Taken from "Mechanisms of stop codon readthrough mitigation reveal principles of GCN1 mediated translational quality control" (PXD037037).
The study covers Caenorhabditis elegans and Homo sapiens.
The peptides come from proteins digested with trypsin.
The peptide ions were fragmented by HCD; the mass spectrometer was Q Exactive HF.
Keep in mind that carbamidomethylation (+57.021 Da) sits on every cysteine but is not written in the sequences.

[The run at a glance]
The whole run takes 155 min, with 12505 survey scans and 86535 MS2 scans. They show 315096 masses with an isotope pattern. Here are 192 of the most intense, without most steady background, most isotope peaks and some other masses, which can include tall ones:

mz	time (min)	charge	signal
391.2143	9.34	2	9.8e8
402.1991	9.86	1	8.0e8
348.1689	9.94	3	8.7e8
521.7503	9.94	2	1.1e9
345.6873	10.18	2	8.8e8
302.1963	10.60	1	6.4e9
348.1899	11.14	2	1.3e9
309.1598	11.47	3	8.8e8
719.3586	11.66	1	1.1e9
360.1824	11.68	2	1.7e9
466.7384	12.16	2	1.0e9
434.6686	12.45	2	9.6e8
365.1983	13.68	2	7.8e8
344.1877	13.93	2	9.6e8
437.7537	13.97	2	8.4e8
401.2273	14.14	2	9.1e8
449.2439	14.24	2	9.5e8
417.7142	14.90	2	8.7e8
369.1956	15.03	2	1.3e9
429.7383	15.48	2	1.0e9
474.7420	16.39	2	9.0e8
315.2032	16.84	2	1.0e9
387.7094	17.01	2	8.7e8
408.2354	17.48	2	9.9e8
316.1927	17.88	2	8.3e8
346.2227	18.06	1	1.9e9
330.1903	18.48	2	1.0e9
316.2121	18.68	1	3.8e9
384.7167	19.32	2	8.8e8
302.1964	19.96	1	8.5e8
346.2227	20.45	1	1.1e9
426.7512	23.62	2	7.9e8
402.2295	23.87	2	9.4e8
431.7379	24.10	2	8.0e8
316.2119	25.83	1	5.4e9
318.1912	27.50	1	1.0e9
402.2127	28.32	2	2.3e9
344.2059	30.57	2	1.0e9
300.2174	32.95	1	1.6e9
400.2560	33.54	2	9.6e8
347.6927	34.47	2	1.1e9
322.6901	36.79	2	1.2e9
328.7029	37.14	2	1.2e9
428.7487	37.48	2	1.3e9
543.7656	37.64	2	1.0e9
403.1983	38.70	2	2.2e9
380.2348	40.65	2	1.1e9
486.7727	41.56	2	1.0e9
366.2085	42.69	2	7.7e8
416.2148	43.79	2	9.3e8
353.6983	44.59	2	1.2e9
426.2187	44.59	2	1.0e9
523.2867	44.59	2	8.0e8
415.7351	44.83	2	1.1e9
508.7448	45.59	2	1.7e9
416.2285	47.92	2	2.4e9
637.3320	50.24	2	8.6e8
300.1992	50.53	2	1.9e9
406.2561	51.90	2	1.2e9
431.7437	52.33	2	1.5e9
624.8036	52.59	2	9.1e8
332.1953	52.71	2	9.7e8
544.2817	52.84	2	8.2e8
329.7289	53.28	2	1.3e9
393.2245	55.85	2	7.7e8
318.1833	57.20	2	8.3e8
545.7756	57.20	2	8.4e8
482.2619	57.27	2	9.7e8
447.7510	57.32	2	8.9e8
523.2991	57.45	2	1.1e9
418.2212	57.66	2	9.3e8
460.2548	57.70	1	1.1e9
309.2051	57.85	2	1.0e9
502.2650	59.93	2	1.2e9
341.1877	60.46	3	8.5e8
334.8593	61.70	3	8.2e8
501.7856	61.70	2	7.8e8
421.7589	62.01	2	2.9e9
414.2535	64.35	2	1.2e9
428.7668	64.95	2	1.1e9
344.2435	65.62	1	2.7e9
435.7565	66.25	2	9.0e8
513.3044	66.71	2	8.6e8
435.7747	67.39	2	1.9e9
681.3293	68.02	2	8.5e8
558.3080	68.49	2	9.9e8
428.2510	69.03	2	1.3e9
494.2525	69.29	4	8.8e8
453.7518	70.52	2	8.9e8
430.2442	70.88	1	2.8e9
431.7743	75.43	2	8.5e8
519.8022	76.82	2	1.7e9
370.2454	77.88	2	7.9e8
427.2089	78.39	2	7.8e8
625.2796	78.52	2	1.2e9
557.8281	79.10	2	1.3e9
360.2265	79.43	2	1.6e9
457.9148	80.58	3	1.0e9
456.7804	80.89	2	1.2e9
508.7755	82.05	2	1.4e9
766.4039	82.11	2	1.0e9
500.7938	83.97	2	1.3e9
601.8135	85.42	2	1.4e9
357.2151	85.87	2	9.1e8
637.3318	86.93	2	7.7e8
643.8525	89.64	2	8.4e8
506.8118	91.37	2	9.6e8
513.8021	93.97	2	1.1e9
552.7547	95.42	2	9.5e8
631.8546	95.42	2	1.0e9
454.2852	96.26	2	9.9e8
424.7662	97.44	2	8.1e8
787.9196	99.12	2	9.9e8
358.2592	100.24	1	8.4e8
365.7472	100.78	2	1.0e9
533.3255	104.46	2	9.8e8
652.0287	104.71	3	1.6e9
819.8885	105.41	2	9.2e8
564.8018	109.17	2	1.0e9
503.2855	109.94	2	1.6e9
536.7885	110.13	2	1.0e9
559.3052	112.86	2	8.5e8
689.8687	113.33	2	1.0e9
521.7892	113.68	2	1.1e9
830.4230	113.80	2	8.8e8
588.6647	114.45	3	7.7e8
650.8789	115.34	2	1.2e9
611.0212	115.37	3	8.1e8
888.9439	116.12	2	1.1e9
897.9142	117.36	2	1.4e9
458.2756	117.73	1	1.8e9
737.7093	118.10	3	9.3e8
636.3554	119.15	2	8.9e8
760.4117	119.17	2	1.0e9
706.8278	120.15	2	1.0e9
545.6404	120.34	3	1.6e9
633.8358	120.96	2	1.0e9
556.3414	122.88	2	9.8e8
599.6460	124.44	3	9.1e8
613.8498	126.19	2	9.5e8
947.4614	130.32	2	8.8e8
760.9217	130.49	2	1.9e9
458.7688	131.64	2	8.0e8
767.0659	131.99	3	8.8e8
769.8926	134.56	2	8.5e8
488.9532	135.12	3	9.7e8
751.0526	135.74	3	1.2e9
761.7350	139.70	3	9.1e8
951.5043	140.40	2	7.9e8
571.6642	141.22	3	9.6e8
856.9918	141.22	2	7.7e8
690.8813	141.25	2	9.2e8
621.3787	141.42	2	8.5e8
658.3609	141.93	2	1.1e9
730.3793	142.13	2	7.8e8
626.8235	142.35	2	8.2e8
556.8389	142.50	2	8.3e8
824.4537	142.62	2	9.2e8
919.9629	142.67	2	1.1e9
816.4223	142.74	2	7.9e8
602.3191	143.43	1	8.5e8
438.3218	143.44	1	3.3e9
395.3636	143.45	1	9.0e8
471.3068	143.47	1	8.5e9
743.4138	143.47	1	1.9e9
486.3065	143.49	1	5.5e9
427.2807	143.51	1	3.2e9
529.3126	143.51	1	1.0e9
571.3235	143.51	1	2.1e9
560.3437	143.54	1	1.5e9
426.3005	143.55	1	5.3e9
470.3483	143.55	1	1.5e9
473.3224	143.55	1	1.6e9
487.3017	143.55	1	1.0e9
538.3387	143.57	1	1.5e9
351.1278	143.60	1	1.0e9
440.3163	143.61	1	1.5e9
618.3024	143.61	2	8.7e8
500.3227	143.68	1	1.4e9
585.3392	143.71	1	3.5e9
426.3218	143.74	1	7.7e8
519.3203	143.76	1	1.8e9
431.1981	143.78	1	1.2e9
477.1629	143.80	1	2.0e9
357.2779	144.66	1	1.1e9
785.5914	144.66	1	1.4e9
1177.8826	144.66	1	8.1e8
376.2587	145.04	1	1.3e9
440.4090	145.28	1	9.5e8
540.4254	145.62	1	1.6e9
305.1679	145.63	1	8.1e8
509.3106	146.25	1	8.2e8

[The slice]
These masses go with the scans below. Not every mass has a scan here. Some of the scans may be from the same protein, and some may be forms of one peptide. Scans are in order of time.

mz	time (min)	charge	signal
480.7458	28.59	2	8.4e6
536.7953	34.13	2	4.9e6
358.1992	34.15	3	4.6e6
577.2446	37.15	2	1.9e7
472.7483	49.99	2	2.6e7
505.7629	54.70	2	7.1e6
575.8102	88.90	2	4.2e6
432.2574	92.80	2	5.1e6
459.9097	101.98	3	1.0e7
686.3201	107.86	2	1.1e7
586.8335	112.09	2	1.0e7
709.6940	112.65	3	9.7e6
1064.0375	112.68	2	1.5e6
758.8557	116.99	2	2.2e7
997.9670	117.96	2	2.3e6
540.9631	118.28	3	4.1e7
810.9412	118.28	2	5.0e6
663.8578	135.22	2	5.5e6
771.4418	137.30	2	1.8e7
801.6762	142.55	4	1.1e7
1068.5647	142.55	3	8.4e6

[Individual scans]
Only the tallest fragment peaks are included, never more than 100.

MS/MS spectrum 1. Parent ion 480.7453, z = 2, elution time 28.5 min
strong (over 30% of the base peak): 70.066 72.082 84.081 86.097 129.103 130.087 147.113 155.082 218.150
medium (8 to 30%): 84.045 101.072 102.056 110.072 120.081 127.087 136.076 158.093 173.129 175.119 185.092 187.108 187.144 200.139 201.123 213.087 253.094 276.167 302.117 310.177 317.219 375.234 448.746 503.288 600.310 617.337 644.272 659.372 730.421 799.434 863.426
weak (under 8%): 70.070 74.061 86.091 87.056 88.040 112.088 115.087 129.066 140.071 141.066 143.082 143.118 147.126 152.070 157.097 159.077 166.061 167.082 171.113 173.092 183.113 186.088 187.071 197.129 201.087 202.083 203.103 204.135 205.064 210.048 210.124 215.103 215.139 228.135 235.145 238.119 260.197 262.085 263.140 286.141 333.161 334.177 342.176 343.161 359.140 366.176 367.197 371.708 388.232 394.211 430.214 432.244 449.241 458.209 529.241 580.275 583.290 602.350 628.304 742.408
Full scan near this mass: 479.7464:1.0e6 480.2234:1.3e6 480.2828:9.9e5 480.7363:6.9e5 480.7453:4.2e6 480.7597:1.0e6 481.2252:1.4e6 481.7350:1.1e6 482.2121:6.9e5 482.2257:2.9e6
Leading candidate: PGM(ox)GVADVAK
Match probability: 0.99
From: HMG box domain-containing protein (hmg-1.1, G5EFV4)
Annotated peaks:
* 70.066 = P immonium
* 72.082 = V immonium
* 84.081 = K-NH3 immonium
* 88.040 = D immonium
* 127.087 = a2
* 129.103 = y1-H2O
* 130.087 = y1-NH3
* 147.113 = y1
* 155.082 = b2
* 200.139 = y2-H2O
* 201.123 = y2-NH3
* 218.150 = y2
* 228.135 = internal GVA
* 238.119 = b3-CH4SO
* 262.085 = internal GM(ox)G
* 286.141 = internal VAD
* 302.117 = b3
* 317.219 = y3
* 343.161 = internal GVAD
* 359.140 = b4
* 394.211 = b5-CH4SO
* 430.214 = a5
* 432.244 = y4
* 448.746 = precursor-CH4SO++
* 458.209 = b5
* 503.288 = y5
* 529.241 = b6
* 580.275 = b7-CH4SO
* 602.350 = y6
* 644.272 = b7
* 659.372 = y7
* 742.408 = y8-CH4SO
* 799.434 = y9-CH4SO
* 863.426 = y9

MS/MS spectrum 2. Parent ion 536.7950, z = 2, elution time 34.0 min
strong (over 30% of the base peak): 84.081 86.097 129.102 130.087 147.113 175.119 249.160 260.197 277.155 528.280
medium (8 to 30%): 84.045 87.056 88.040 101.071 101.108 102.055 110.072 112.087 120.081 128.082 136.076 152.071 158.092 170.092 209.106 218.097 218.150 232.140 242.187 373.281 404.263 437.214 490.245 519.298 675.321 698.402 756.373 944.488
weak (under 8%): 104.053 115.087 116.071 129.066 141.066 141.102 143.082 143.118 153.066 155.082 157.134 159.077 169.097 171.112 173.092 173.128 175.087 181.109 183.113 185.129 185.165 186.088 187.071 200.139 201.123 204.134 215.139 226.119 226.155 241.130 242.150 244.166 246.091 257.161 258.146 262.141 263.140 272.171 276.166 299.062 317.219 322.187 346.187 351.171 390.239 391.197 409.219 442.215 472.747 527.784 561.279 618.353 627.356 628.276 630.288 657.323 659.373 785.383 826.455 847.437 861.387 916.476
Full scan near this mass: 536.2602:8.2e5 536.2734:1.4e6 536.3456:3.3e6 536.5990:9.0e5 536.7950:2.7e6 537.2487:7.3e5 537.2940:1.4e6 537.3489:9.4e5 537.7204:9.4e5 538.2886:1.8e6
Compared with scan 1, the neutral mass is about 112.10 Da heavier. The peaks in common include scan 1's y1, y2, y3 and y7. Shifted by that mass: scan 1's b7 to 756.373 (b8 here).
Leading candidate: KPGMGVADVAK
Match probability: 0.98
From: HMG box domain-containing protein (hmg-1.1, G5EFV4)
Annotated peaks:
* 84.081 = K-NH3 immonium
* 88.040 = D immonium
* 101.108 = a1
* 104.053 = M immonium
* 129.102 = y1-H2O
* 130.087 = y1-NH3
* 147.113 = y1
* 200.139 = y2-H2O
* 201.123 = y2-NH3
* 218.150 = y2
* 226.155 = b2
* 317.219 = y3
* 472.747 = y10++
* 528.280 = precursor-NH3++
* 659.373 = y7
* 756.373 = b8
* 847.437 = y9
* 944.488 = y10

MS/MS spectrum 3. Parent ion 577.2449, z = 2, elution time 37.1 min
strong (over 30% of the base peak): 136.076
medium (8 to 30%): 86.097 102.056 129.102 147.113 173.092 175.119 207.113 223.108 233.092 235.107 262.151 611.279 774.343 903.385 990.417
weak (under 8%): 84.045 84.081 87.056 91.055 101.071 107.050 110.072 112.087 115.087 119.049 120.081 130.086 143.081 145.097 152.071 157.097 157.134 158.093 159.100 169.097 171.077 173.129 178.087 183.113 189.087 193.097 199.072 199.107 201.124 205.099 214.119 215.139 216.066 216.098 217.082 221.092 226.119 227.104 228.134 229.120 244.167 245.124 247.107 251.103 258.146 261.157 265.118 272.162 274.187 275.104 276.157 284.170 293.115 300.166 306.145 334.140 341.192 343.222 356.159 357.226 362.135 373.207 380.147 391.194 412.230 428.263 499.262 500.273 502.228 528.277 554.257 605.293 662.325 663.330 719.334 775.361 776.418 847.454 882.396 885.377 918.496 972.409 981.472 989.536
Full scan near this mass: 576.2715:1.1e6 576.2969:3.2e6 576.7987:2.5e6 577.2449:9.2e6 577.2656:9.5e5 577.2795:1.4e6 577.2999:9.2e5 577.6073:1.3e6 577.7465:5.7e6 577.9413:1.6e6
Leading candidate: YSEYGYESR
Match probability: 0.99
From: RRM domain-containing protein (hrpf-1, Q9BIB7)
Annotated peaks:
* 84.045 = E-H2O immonium
* 102.056 = E immonium
* 112.087 = R-NH3 immonium
* 136.076 = Y immonium
* 158.093 = y1-NH3
* 175.119 = y1
* 189.087 = internal SE-CO
* 193.097 = internal YG-CO
* 199.072 = internal SE-H2O
* 217.082 = internal SE
* 221.092 = internal YG
* 223.108 = a2
* 233.092 = b2-H2O
* 245.124 = y2-NH3
* 251.103 = b2
* 262.151 = y2
* 265.118 = internal EY-CO
* 275.104 = internal EY-H2O
* 293.115 = internal EY
* 306.145 = y5++
* 362.135 = b3-H2O
* 380.147 = b3
* 391.194 = y3
* 554.257 = y4
* 611.279 = y5
* 774.343 = y6
* 885.377 = y7-H2O
* 903.385 = y7
* 972.409 = y8-H2O
* 990.417 = y8
Probably co-isolated: YAAALYSAGHK, 2+, precursor 576.30. Ions: y1 147.113, b2 235.107, y2 284.170, y3 341.192, y4 412.230, y5 499.262, y6 662.325

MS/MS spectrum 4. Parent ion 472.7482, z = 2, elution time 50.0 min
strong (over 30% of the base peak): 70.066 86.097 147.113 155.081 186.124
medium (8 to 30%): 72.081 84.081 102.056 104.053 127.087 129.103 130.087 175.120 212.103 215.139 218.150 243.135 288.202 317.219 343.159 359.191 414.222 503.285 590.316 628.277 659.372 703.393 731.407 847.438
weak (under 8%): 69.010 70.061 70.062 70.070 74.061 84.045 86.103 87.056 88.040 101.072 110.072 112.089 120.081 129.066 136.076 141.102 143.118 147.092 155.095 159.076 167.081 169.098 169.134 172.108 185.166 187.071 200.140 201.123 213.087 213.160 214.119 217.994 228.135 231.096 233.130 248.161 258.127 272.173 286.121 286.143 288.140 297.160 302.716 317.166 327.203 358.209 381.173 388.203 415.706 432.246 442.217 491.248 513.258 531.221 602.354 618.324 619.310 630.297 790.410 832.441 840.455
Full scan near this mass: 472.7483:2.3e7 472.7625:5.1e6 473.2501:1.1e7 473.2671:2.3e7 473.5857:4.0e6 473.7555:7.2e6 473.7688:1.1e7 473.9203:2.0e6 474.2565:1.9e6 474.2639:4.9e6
Relative to scan 1, the neutral mass is about 15.99 Da lighter. Shared peaks include that scan's b2, y1, y2, y3, y4, y5, y6 and y7. Shifted by that mass: that scan's b3 to 286.121, b5 to 442.217, b6 to 513.258, b7 to 628.277, y9 to 847.438.
Leading candidate: PGMGVADVAK
Match probability: 0.99
From: HMG box domain-containing protein (hmg-1.1, G5EFV4)
Annotated peaks:
* 70.066 = P immonium
* 72.081 = V immonium
* 84.081 = K-NH3 immonium
* 88.040 = D immonium
* 104.053 = M immonium
* 127.087 = a2
* 129.103 = y1-H2O
* 130.087 = y1-NH3
* 147.113 = y1
* 155.081 = b2
* 159.076 = internal AD-CO
* 187.071 = internal AD
* 200.140 = y2-H2O
* 201.123 = y2-NH3
* 218.150 = y2
* 228.135 = internal GVA
* 258.127 = a3
* 286.121 = b3
* 286.143 = internal VAD
* 288.140 = internal MGV
* 317.219 = y3
* 343.159 = internal GVAD
* 415.706 = y9-NH3++
* 432.246 = y4
* 442.217 = b5
* 503.285 = y5
* 513.258 = b6
* 602.354 = y6
* 628.277 = b7
* 659.372 = y7
* 790.410 = y8
* 847.438 = y9

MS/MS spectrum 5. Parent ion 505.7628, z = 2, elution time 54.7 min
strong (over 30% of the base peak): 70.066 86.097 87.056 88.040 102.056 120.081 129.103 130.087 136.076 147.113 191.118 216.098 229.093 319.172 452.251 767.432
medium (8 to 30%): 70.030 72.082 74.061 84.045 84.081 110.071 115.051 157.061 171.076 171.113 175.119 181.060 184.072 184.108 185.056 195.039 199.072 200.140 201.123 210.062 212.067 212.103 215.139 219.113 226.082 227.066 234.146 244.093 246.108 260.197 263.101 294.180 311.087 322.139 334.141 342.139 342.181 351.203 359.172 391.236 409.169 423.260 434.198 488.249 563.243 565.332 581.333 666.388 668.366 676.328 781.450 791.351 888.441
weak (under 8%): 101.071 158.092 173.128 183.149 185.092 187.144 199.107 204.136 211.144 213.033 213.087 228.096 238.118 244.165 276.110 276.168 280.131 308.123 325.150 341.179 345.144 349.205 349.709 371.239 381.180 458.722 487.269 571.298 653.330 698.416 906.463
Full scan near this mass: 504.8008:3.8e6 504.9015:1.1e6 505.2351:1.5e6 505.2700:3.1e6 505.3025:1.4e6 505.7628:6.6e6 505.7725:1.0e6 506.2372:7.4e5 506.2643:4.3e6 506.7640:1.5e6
Leading candidate: NETTLTGFK
Match probability: 0.99
From: Phosphoglucomutase-2 (pgm-2, O45934)
Annotated peaks:
* 74.061 = T immonium
* 84.045 = E-H2O immonium
* 84.081 = K-NH3 immonium
* 86.097 = L/I immonium
* 87.056 = a1
* 102.056 = E immonium
* 120.081 = F immonium
* 129.103 = y1-H2O
* 130.087 = y1-NH3
* 147.113 = y1
* 216.098 = a2
* 226.082 = b2-H2O
* 227.066 = b2-NH3
* 244.093 = b2
* 294.180 = y2
* 345.144 = b3
* 351.203 = y3
* 452.251 = y4
* 565.332 = y5
* 666.388 = y6
* 767.432 = y7

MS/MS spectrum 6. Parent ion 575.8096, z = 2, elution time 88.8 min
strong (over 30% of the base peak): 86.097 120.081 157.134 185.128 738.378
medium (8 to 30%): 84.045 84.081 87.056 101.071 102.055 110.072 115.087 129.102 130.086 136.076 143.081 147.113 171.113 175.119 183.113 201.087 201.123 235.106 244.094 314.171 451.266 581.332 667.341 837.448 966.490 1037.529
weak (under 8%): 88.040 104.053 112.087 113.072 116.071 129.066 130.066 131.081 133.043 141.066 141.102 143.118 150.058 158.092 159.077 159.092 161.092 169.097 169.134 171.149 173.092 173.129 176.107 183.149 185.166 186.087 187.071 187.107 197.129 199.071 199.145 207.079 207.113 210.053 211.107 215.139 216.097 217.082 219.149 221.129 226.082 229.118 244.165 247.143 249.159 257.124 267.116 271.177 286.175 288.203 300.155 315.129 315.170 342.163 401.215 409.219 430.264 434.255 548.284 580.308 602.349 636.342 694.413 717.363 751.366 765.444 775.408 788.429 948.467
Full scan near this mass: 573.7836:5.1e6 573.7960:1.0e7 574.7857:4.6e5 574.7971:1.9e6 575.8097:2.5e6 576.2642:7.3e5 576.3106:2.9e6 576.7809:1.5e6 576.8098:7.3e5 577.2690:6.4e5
Leading candidate: AANEALFSSIK
Match probability: 0.90
From: Pre-mRNA polyadenylation factor Fip1 domain-containing protein (fipp-1, A0A164D3G3)
Annotated peaks:
* 84.045 = E-H2O immonium
* 84.081 = K-NH3 immonium
* 86.097 = L/I immonium
* 87.056 = N immonium
* 102.055 = E immonium
* 115.087 = a2
* 120.081 = F immonium
* 129.102 = y1-H2O
* 130.086 = y1-NH3
* 143.081 = b2
* 147.113 = y1
* 257.124 = b3
* 314.171 = internal EAL
* 315.129 = internal ANE
* 434.255 = y4
* 581.332 = y5
* 694.413 = y6
* 717.363 = b7
* 765.444 = y7

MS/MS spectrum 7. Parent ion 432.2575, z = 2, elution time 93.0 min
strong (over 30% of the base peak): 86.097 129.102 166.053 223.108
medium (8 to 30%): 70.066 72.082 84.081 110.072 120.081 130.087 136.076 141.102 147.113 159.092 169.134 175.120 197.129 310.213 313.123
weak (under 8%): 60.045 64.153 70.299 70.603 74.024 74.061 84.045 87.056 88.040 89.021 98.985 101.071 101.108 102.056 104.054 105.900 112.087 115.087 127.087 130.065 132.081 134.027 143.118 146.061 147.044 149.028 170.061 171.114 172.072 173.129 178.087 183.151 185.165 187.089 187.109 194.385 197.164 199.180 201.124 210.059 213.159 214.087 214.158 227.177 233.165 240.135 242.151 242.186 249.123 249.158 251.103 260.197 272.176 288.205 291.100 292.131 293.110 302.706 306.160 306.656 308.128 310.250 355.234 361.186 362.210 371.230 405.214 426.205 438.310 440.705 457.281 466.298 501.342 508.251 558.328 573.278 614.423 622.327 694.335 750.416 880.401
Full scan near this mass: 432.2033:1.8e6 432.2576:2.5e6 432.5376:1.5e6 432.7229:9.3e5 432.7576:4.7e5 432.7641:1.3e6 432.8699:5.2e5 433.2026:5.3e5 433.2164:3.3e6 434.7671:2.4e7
Leading candidate: KIVPFIM(ox)
Match probability: 0.30
Not ruled out: ISKQM(ox)LK (0.20)
More than one peptide fits the precursor and some of the fragments.
From: Tyrosinase copper-binding domain-containing protein (tyr-5, O76708), if the peptide is right
Annotated peaks, assuming the first:
* 70.066 = P immonium
* 72.082 = V immonium
* 84.081 = K-NH3 immonium
* 86.097 = L/I immonium
* 101.108 = a1
* 102.056 = y1-CH4SO
* 104.054 = M immonium
* 120.081 = F immonium
* 166.053 = y1
* 242.186 = b2
* 310.213 = internal IVP
* 362.210 = y3-CH4SO
* 426.205 = y3
* 438.310 = b4
* 457.281 = internal IVPF
* 558.328 = y5-CH4SO
* 622.327 = y5

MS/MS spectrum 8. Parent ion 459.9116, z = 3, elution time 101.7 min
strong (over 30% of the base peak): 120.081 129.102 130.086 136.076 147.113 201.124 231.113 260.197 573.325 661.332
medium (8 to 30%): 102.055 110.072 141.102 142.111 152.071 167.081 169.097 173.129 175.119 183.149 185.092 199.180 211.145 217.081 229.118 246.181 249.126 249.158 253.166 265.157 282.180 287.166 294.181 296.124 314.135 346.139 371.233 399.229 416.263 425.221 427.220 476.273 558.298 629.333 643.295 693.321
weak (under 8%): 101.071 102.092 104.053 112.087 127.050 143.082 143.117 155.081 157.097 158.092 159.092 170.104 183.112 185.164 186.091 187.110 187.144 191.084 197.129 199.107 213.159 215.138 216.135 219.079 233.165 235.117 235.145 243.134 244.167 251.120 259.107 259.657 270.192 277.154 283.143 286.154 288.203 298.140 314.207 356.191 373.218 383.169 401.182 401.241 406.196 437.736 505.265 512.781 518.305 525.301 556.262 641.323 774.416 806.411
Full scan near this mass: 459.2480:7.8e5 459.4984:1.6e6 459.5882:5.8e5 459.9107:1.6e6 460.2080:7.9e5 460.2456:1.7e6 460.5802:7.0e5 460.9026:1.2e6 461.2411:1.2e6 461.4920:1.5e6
Leading candidate: YIEVFPAGGAPTR
Match probability: 0.99
From: RRM domain-containing protein (hrpf-1, Q9BIB7)
Annotated peaks:
* 102.055 = E immonium
* 112.087 = R-NH3 immonium
* 120.081 = F immonium
* 136.076 = Y immonium
* 158.092 = y1-NH3
* 175.119 = y1
* 187.110 = y3++
* 249.158 = a2
* 277.154 = b2
* 356.191 = y3-NH3
* 373.218 = y3
* 406.196 = b3
* 505.265 = b4
* 558.298 = y6
* 629.333 = y7

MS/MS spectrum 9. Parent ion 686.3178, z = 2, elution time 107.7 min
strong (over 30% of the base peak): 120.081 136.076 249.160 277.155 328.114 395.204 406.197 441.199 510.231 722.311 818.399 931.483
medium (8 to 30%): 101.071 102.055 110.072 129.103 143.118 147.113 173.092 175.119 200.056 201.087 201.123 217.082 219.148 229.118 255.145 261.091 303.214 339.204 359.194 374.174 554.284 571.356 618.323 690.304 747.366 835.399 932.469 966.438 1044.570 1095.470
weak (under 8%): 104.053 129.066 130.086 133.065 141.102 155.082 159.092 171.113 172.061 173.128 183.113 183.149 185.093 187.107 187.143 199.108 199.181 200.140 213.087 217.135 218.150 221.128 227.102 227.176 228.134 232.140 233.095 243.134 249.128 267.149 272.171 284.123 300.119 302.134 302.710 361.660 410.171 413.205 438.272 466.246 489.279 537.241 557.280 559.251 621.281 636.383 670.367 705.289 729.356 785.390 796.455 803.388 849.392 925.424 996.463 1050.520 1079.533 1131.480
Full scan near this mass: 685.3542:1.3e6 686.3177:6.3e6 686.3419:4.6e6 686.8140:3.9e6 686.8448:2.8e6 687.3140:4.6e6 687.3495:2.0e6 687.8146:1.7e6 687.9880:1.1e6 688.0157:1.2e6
Leading candidate: YIEMIPDN(deam)GRY
Match probability: 0.99
From: RRM domain-containing protein (hrpf-1, Q9BIB7)
Annotated peaks:
* 102.055 = E immonium
* 104.053 = M immonium
* 136.076 = Y immonium
* 249.160 = a2
* 277.155 = b2
* 328.114 = internal PDN(deam)
* 361.660 = y6++
* 374.174 = internal IEM
* 395.204 = y3
* 406.197 = b3
* 441.199 = internal IPDN(deam)
* 510.231 = y4
* 537.241 = b4
* 705.289 = y6-NH3
* 722.311 = y6
* 729.356 = b6-H2O
* 835.399 = y7
* 966.438 = y8
* 1095.470 = y9

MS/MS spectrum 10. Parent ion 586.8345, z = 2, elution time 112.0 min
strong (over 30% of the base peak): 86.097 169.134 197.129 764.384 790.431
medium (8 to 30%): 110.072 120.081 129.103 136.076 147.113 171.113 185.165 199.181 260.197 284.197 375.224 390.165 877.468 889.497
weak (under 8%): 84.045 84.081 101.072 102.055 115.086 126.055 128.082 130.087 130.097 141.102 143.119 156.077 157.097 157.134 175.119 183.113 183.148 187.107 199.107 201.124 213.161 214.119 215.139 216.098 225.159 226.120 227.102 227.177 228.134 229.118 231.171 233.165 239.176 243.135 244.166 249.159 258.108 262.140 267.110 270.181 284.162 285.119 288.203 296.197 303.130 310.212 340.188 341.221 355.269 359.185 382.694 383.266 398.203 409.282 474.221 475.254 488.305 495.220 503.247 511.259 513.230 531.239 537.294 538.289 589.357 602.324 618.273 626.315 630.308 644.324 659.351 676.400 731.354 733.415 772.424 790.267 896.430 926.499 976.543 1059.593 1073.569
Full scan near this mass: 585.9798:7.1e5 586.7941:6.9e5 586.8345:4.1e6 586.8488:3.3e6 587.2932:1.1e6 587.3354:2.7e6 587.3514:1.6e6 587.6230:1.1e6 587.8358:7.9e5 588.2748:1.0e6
Leading candidate: VPVLPEYLDK
Match probability: 0.99
From: Zinc phosphodiesterase ELAC protein 2 homolog (hoe-1, O44476)
Annotated peaks:
* 84.045 = E-H2O immonium
* 84.081 = K-NH3 immonium
* 86.097 = L/I immonium
* 102.055 = E immonium
* 129.103 = y1-H2O
* 130.087 = y1-NH3
* 136.076 = Y immonium
* 147.113 = y1
* 169.134 = a2
* 185.165 = internal VL-CO
* 197.129 = b2
* 199.107 = internal PE-CO
* 201.124 = internal LD-CO
* 213.161 = internal VL
* 227.102 = internal PE
* 229.118 = internal LD
* 262.140 = y2
* 296.197 = b3
* 310.212 = internal PVL
* 340.188 = internal LPE
* 375.224 = y3
* 382.694 = y6++
* 390.165 = internal PEY
* 409.282 = b4
* 503.247 = internal LPEY
* 537.294 = y9++
* 538.289 = y4
* 618.273 = internal PEYLD
* 764.384 = y6
* 877.468 = y7
* 976.543 = y8
Probably co-isolated: LGLVGGSTIDIK, 2+, precursor 586.85. Ions: b2 171.113, y2 260.197, b3 284.197, b4 383.266, y4 488.305, y5 589.357, y7 733.415, y8 790.431, y9 889.497

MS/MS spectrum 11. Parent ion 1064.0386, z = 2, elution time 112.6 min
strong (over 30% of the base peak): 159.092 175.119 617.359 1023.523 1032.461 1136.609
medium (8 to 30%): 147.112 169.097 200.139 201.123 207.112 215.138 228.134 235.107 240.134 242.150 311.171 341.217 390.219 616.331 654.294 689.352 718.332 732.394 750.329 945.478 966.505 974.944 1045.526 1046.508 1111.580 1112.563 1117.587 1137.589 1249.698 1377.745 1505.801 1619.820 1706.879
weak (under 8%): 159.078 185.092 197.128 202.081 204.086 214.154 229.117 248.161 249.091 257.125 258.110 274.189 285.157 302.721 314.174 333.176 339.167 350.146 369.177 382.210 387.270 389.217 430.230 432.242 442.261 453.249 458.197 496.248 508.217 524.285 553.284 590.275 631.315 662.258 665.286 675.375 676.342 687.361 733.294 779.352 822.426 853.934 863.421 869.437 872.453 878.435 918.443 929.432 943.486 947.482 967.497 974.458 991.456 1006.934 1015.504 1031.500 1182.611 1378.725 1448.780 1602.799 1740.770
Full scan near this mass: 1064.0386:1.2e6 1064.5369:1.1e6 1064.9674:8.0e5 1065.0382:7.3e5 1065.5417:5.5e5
Leading candidate: AYWSNGAQIIGPHDTEIVR
Match probability: 0.99
From: Phosphoglucomutase-2 (pgm-2, O45934)
Annotated peaks:
* 159.092 = W immonium
* 175.119 = y1
* 202.081 = internal SN
* 207.112 = a2
* 214.154 = internal QI-CO
* 235.107 = b2
* 242.150 = internal QI
* 257.125 = internal GAQ
* 274.189 = y2
* 350.146 = internal YW
* 387.270 = y3
* 508.217 = b4
* 616.331 = y11-H2O++
* 617.359 = y5
* 662.258 = b6-NH3
* 689.352 = b13-H2O++
* 732.394 = y6
* 733.294 = b7-NH3
* 750.329 = b7
* 853.934 = y16++
* 869.437 = y7
* 918.443 = b17-H2O++
* 966.505 = y8
* 991.456 = b9
* 1023.523 = y9
* 1136.609 = y10
* 1249.698 = y11
* 1377.745 = y12
* 1448.780 = y13
* 1505.801 = y14
* 1602.799 = y15-NH3
* 1619.820 = y15
* 1706.879 = y16
* 1740.770 = b16

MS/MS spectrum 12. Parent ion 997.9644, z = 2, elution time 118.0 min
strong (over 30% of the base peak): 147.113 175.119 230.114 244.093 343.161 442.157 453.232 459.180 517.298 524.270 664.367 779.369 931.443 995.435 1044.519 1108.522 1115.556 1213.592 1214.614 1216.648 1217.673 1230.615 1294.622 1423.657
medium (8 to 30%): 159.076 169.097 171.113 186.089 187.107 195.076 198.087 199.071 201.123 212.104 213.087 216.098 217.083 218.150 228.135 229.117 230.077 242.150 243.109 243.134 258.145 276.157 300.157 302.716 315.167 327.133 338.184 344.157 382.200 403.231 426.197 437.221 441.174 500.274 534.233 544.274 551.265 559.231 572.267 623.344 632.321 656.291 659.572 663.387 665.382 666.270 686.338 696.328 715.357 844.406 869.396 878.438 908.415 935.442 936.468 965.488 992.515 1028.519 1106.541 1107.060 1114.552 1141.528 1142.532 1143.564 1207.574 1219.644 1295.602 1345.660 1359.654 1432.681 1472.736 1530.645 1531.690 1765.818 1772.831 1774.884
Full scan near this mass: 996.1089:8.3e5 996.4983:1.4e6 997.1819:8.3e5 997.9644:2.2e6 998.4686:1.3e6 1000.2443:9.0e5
Leading candidate: TQNDLESVISEM(ox)DQLEK
Match probability: 0.99
From: Phosphoglucomutase-2 (pgm-2, O45934)
Annotated peaks:
* 147.113 = y1
* 212.104 = b2-H2O
* 213.087 = b2-NH3
* 230.114 = b2
* 258.145 = y2-H2O
* 276.157 = y2
* 327.133 = b3-NH3
* 343.161 = internal NDL
* 344.157 = b3
* 441.174 = b4-H2O
* 442.157 = b4-NH3
* 459.180 = b4
* 500.274 = y4-NH3
* 517.298 = y4
* 544.274 = a5
* 572.267 = b5
* 632.321 = y5
* 715.357 = y6-CH4SO
* 779.369 = y6
* 844.406 = y7-CH4SO
* 869.396 = b8-H2O
* 931.443 = y8-CH4SO
* 995.435 = y8
* 1044.519 = y9-CH4SO
* 1108.522 = y9
* 1207.574 = y10
* 1230.615 = y11-CH4SO
* 1294.622 = y11
* 1423.657 = y12
* 1765.818 = y15

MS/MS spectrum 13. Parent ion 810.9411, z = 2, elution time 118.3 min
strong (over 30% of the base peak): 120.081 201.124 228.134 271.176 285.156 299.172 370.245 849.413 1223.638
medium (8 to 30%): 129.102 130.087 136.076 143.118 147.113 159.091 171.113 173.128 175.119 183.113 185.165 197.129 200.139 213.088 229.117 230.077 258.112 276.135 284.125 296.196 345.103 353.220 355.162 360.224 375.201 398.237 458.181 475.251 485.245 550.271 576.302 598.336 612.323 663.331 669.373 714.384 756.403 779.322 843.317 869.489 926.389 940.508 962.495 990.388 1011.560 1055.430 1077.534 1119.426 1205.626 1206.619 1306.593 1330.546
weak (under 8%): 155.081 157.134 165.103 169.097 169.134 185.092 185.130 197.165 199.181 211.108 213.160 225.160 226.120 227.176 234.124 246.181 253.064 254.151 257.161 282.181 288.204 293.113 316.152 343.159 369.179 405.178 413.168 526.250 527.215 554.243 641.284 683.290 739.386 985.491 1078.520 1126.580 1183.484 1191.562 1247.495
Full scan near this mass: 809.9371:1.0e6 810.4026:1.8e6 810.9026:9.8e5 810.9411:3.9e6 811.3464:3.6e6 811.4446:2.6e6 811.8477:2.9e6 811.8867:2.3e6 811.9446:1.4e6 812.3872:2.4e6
Leading candidate: GIGAVPDAALSALSNHK
Match probability: 0.99
From: Acetyl-CoA hydrolase (acer-1, Q18599)
Annotated peaks:
* 129.102 = y1-H2O
* 130.087 = y1-NH3
* 143.118 = a2
* 147.113 = y1
* 171.113 = b2
* 200.139 = a3
* 228.134 = b3
* 271.176 = a4
* 284.125 = internal PDA
* 299.172 = b4
* 355.162 = internal PDAA
* 370.245 = a5
* 398.237 = b5
* 485.245 = y4
* 598.336 = y5
* 612.323 = y12++
* 669.373 = y6
* 739.386 = y7-NH3
* 756.403 = y7
* 869.489 = y8
* 940.508 = y9
* 1011.560 = y10
* 1126.580 = y11
* 1205.626 = y12-H2O
* 1206.619 = y12-NH3
* 1223.638 = y12

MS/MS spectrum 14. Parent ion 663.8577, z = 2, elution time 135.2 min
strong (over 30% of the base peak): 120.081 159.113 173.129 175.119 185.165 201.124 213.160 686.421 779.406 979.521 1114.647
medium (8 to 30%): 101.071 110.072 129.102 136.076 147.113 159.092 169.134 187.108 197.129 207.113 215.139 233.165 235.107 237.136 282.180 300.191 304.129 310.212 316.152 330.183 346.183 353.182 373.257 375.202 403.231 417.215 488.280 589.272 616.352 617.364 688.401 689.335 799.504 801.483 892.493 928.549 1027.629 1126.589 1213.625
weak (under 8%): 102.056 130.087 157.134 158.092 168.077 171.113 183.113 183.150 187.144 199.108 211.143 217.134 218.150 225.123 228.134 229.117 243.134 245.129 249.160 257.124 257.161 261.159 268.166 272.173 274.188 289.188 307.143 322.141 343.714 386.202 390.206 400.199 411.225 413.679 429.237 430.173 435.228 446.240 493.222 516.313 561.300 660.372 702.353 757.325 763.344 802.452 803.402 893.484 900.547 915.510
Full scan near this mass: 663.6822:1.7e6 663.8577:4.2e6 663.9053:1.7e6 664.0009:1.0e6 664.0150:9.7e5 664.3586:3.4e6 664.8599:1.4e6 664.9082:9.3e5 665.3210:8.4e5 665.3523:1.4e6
Leading candidate: ISFSLYQDVVR
Match probability: 0.99
From: Apoptosis regulator ced-9 (ced-9, P41958)
Annotated peaks:
* 101.071 = Q immonium
* 120.081 = F immonium
* 136.076 = Y immonium
* 158.092 = y1-NH3
* 173.129 = a2
* 175.119 = y1
* 183.113 = b2-H2O
* 201.124 = b2
* 257.161 = y2-NH3
* 274.188 = y2
* 304.129 = internal SFS-H2O
* 322.141 = internal SFS
* 330.183 = b3-H2O
* 373.257 = y3
* 390.206 = y6++
* 417.215 = b4-H2O
* 435.228 = b4
* 488.280 = y4
* 779.406 = y6
* 892.493 = y7
* 979.521 = y8
* 1126.589 = y9
* 1213.625 = y10
Probably co-isolated: VHYENNSPFVIATIVER, 3+, precursor 663.35. Ions: b2 237.136, b3 400.199, y3 403.231, y4 516.313, y5 617.364, y6 688.401, b6 757.325, y7 801.483, y8 900.547

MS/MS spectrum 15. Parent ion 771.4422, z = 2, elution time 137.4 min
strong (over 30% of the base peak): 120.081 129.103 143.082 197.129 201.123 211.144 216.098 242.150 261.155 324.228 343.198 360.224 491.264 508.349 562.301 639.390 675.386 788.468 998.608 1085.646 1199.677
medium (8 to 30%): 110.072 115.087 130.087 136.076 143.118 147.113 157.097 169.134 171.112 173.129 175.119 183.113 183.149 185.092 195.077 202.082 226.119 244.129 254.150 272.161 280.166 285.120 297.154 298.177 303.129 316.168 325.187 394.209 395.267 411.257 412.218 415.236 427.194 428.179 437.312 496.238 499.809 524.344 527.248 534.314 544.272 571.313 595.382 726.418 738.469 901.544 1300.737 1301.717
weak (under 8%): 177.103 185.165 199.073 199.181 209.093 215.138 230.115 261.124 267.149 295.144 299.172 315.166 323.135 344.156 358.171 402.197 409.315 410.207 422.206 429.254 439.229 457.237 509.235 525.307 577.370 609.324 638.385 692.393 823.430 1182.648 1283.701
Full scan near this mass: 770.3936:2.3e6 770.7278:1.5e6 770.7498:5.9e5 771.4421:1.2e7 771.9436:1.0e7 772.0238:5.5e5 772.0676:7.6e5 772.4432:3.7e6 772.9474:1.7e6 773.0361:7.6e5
Leading candidate: AAVTNSPLIIAMVNK
Match probability: 0.99
From: Acetyl-CoA hydrolase (acer-1, Q18599)
Annotated peaks:
* 115.087 = a2
* 129.103 = y1-H2O
* 130.087 = y1-NH3
* 143.082 = b2
* 143.118 = internal AV-CO
* 147.113 = y1
* 157.097 = internal SP-CO
* 171.112 = internal AV
* 173.129 = internal VT-CO
* 183.113 = internal VT-H2O
* 183.149 = internal PL-CO
* 185.092 = internal SP
* 201.123 = internal VT
* 202.082 = internal NS
* 211.144 = internal PL
* 216.098 = internal TN
* 242.150 = b3
* 244.129 = y2-NH3
* 254.150 = internal AVT-H2O
* 261.155 = y2
* 272.161 = internal AVT
* 280.166 = internal SPL-H2O
* 285.120 = internal TNS-H2O
* 297.154 = internal VTN-H2O
* 298.177 = internal SPL
* 303.129 = internal TNS
* 315.166 = internal VTN
* 316.168 = internal IAM
* 324.228 = internal PLI
* 325.187 = b4-H2O
* 343.198 = b4
* 360.224 = y3
* 402.197 = internal VTNS
* 411.257 = internal SPLI
* 412.218 = internal NSPL
* 415.236 = internal IAMV
* 429.254 = internal IIAM
* 437.312 = internal PLII
* 439.229 = b5-H2O
* 457.237 = b5
* 491.264 = y4
* 499.809 = y9++
* 508.349 = internal PLIIA
* 527.248 = b6-NH3
* 534.314 = y10-H2O++
* 544.272 = b6
* 562.301 = y5
* 639.390 = internal PLIIAM
* 675.386 = y6
* 788.468 = y7
* 901.544 = y8
* 998.608 = y9
* 1085.646 = y10
* 1182.648 = b12
* 1199.677 = y11
* 1283.701 = y12-NH3
* 1300.737 = y12

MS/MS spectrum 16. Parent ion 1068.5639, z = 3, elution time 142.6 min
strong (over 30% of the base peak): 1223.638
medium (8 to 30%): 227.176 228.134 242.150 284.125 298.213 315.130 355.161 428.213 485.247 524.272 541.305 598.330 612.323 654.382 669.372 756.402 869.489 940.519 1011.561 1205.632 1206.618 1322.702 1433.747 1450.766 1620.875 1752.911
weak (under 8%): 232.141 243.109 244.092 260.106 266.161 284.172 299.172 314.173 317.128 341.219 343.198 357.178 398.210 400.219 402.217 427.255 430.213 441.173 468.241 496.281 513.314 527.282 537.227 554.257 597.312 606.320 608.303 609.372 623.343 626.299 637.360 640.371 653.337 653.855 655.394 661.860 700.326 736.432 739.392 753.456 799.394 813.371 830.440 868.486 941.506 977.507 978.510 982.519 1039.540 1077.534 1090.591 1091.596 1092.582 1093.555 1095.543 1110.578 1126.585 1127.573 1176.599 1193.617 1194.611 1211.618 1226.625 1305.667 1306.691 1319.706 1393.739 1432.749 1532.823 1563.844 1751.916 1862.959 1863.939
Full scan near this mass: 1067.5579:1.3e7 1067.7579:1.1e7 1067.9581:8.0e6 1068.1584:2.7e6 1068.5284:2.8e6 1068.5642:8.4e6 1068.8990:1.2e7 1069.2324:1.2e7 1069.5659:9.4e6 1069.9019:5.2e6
Against scan 13, the neutral mass is about 1582.80 Da heavier. The peaks in common include that scan's y6, y7, y8, y9, y10, y11, y12 and y12++.
Leading candidate: IIAENLVDNGATLQMGIGAVPDAALSALSNHK
Match probability: 0.99
From: Acetyl-CoA hydrolase (acer-1, Q18599)
Annotated peaks:
* 227.176 = b2
* 228.134 = internal NL
* 242.150 = internal LQ
* 243.109 = internal NGA
* 244.092 = internal EN
* 260.106 = internal QM
* 266.161 = y2-H2O
* 284.125 = internal PDA
* 284.172 = y2
* 298.213 = b3
* 299.172 = internal GIGA
* 314.173 = internal IAE
* 315.130 = internal AEN
* 317.128 = internal QMG
* 341.219 = internal IGAV
* 343.198 = internal TLQ
* 355.161 = internal PDAA
* 357.178 = internal ENL
* 398.210 = y3
* 427.255 = b4
* 428.213 = internal IAEN
* 430.213 = internal LQMG
* 485.247 = y4
* 524.272 = b5-NH3
* 541.305 = b5
* 598.330 = y5
* 612.323 = y12++
* 637.360 = b6-NH3
* 653.337 = y13-NH3++
* 654.382 = b6
* 661.860 = y13++
* 669.372 = y6
* 736.432 = b7-NH3
* 753.456 = b7
* 756.402 = y7
* 868.486 = b8
* 869.489 = y8
* 940.519 = y9
* 982.519 = b9
* 1011.561 = y10
* 1039.540 = b10
* 1092.582 = b11-H2O
* 1093.555 = b11-NH3
* 1110.578 = b11
* 1126.585 = y11
* 1193.617 = b12-H2O
* 1194.611 = b12-NH3
* 1205.632 = y12-H2O
* 1206.618 = y12-NH3
* 1211.618 = b12
* 1223.638 = y12
* 1305.667 = y13-NH3
* 1306.691 = b13-H2O
* 1322.702 = y13
* 1393.739 = y14
* 1432.749 = y15-H2O
* 1433.747 = y15-NH3
* 1450.766 = y15
* 1563.844 = y16
* 1620.875 = y17
* 1751.916 = y18
* 1752.911 = y18 M+1
* 1862.959 = y19-NH3
* 1863.939 = b19-H2O

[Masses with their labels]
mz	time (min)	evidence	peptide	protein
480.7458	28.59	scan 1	PGM(ox)GVADVAK	hmg-1.1
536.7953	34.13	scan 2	KPGMGVADVAK	hmg-1.1
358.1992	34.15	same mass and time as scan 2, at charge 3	KPGMGVADVAK	hmg-1.1
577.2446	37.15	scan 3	YSEYGYESR	hrpf-1
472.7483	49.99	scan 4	PGMGVADVAK	hmg-1.1
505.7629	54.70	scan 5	NETTLTGFK	pgm-2
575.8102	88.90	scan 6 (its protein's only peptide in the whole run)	AANEALFSSIK	fipp-1 (rests on one peptide)
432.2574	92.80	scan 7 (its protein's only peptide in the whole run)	KIVPFIM(ox) (only a guess)	tyr-5, if the peptide is right (rests on one peptide)
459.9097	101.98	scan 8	YIEVFPAGGAPTR	hrpf-1
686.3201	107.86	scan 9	YIEMIPDN(deam)GRY	hrpf-1
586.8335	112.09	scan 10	VPVLPEYLDK	hoe-1
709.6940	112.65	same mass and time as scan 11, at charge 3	AYWSNGAQIIGPHDTEIVR	pgm-2
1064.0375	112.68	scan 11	AYWSNGAQIIGPHDTEIVR	pgm-2
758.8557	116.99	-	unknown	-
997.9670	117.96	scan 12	TQNDLESVISEM(ox)DQLEK	pgm-2
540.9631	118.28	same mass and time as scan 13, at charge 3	GIGAVPDAALSALSNHK	acer-1
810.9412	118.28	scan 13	GIGAVPDAALSALSNHK	acer-1
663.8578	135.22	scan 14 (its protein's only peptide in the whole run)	ISFSLYQDVVR	ced-9 (rests on one peptide)
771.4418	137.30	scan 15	AAVTNSPLIIAMVNK	acer-1
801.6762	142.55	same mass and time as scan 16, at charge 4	IIAENLVDNGATLQMGIGAVPDAALSALSNHK	acer-1
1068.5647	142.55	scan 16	IIAENLVDNGATLQMGIGAVPDAALSALSNHK	acer-1

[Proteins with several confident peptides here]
- Scans 1, 2 and 4: 2 peptides of HMG box domain-containing protein (hmg-1.1, G5EFV4). These scans cover residues 48-58 of its 95 residues.
- Scans 3, 8 and 9: 3 peptides of RRM domain-containing protein (hrpf-1, Q9BIB7). These scans cover residues 71-83, 351-359 and 539-549 of its 549 residues.
- Scans 5, 11 and 12: 3 peptides of Phosphoglucomutase-2 (pgm-2, O45934). These scans cover residues 162-180, 381-389 and 561-577 of its 595 residues.
- Scans 13, 15 and 16: 3 peptides of Acetyl-CoA hydrolase (acer-1, Q18599). These scans cover residues 174-188 and 234-265 of its 471 residues.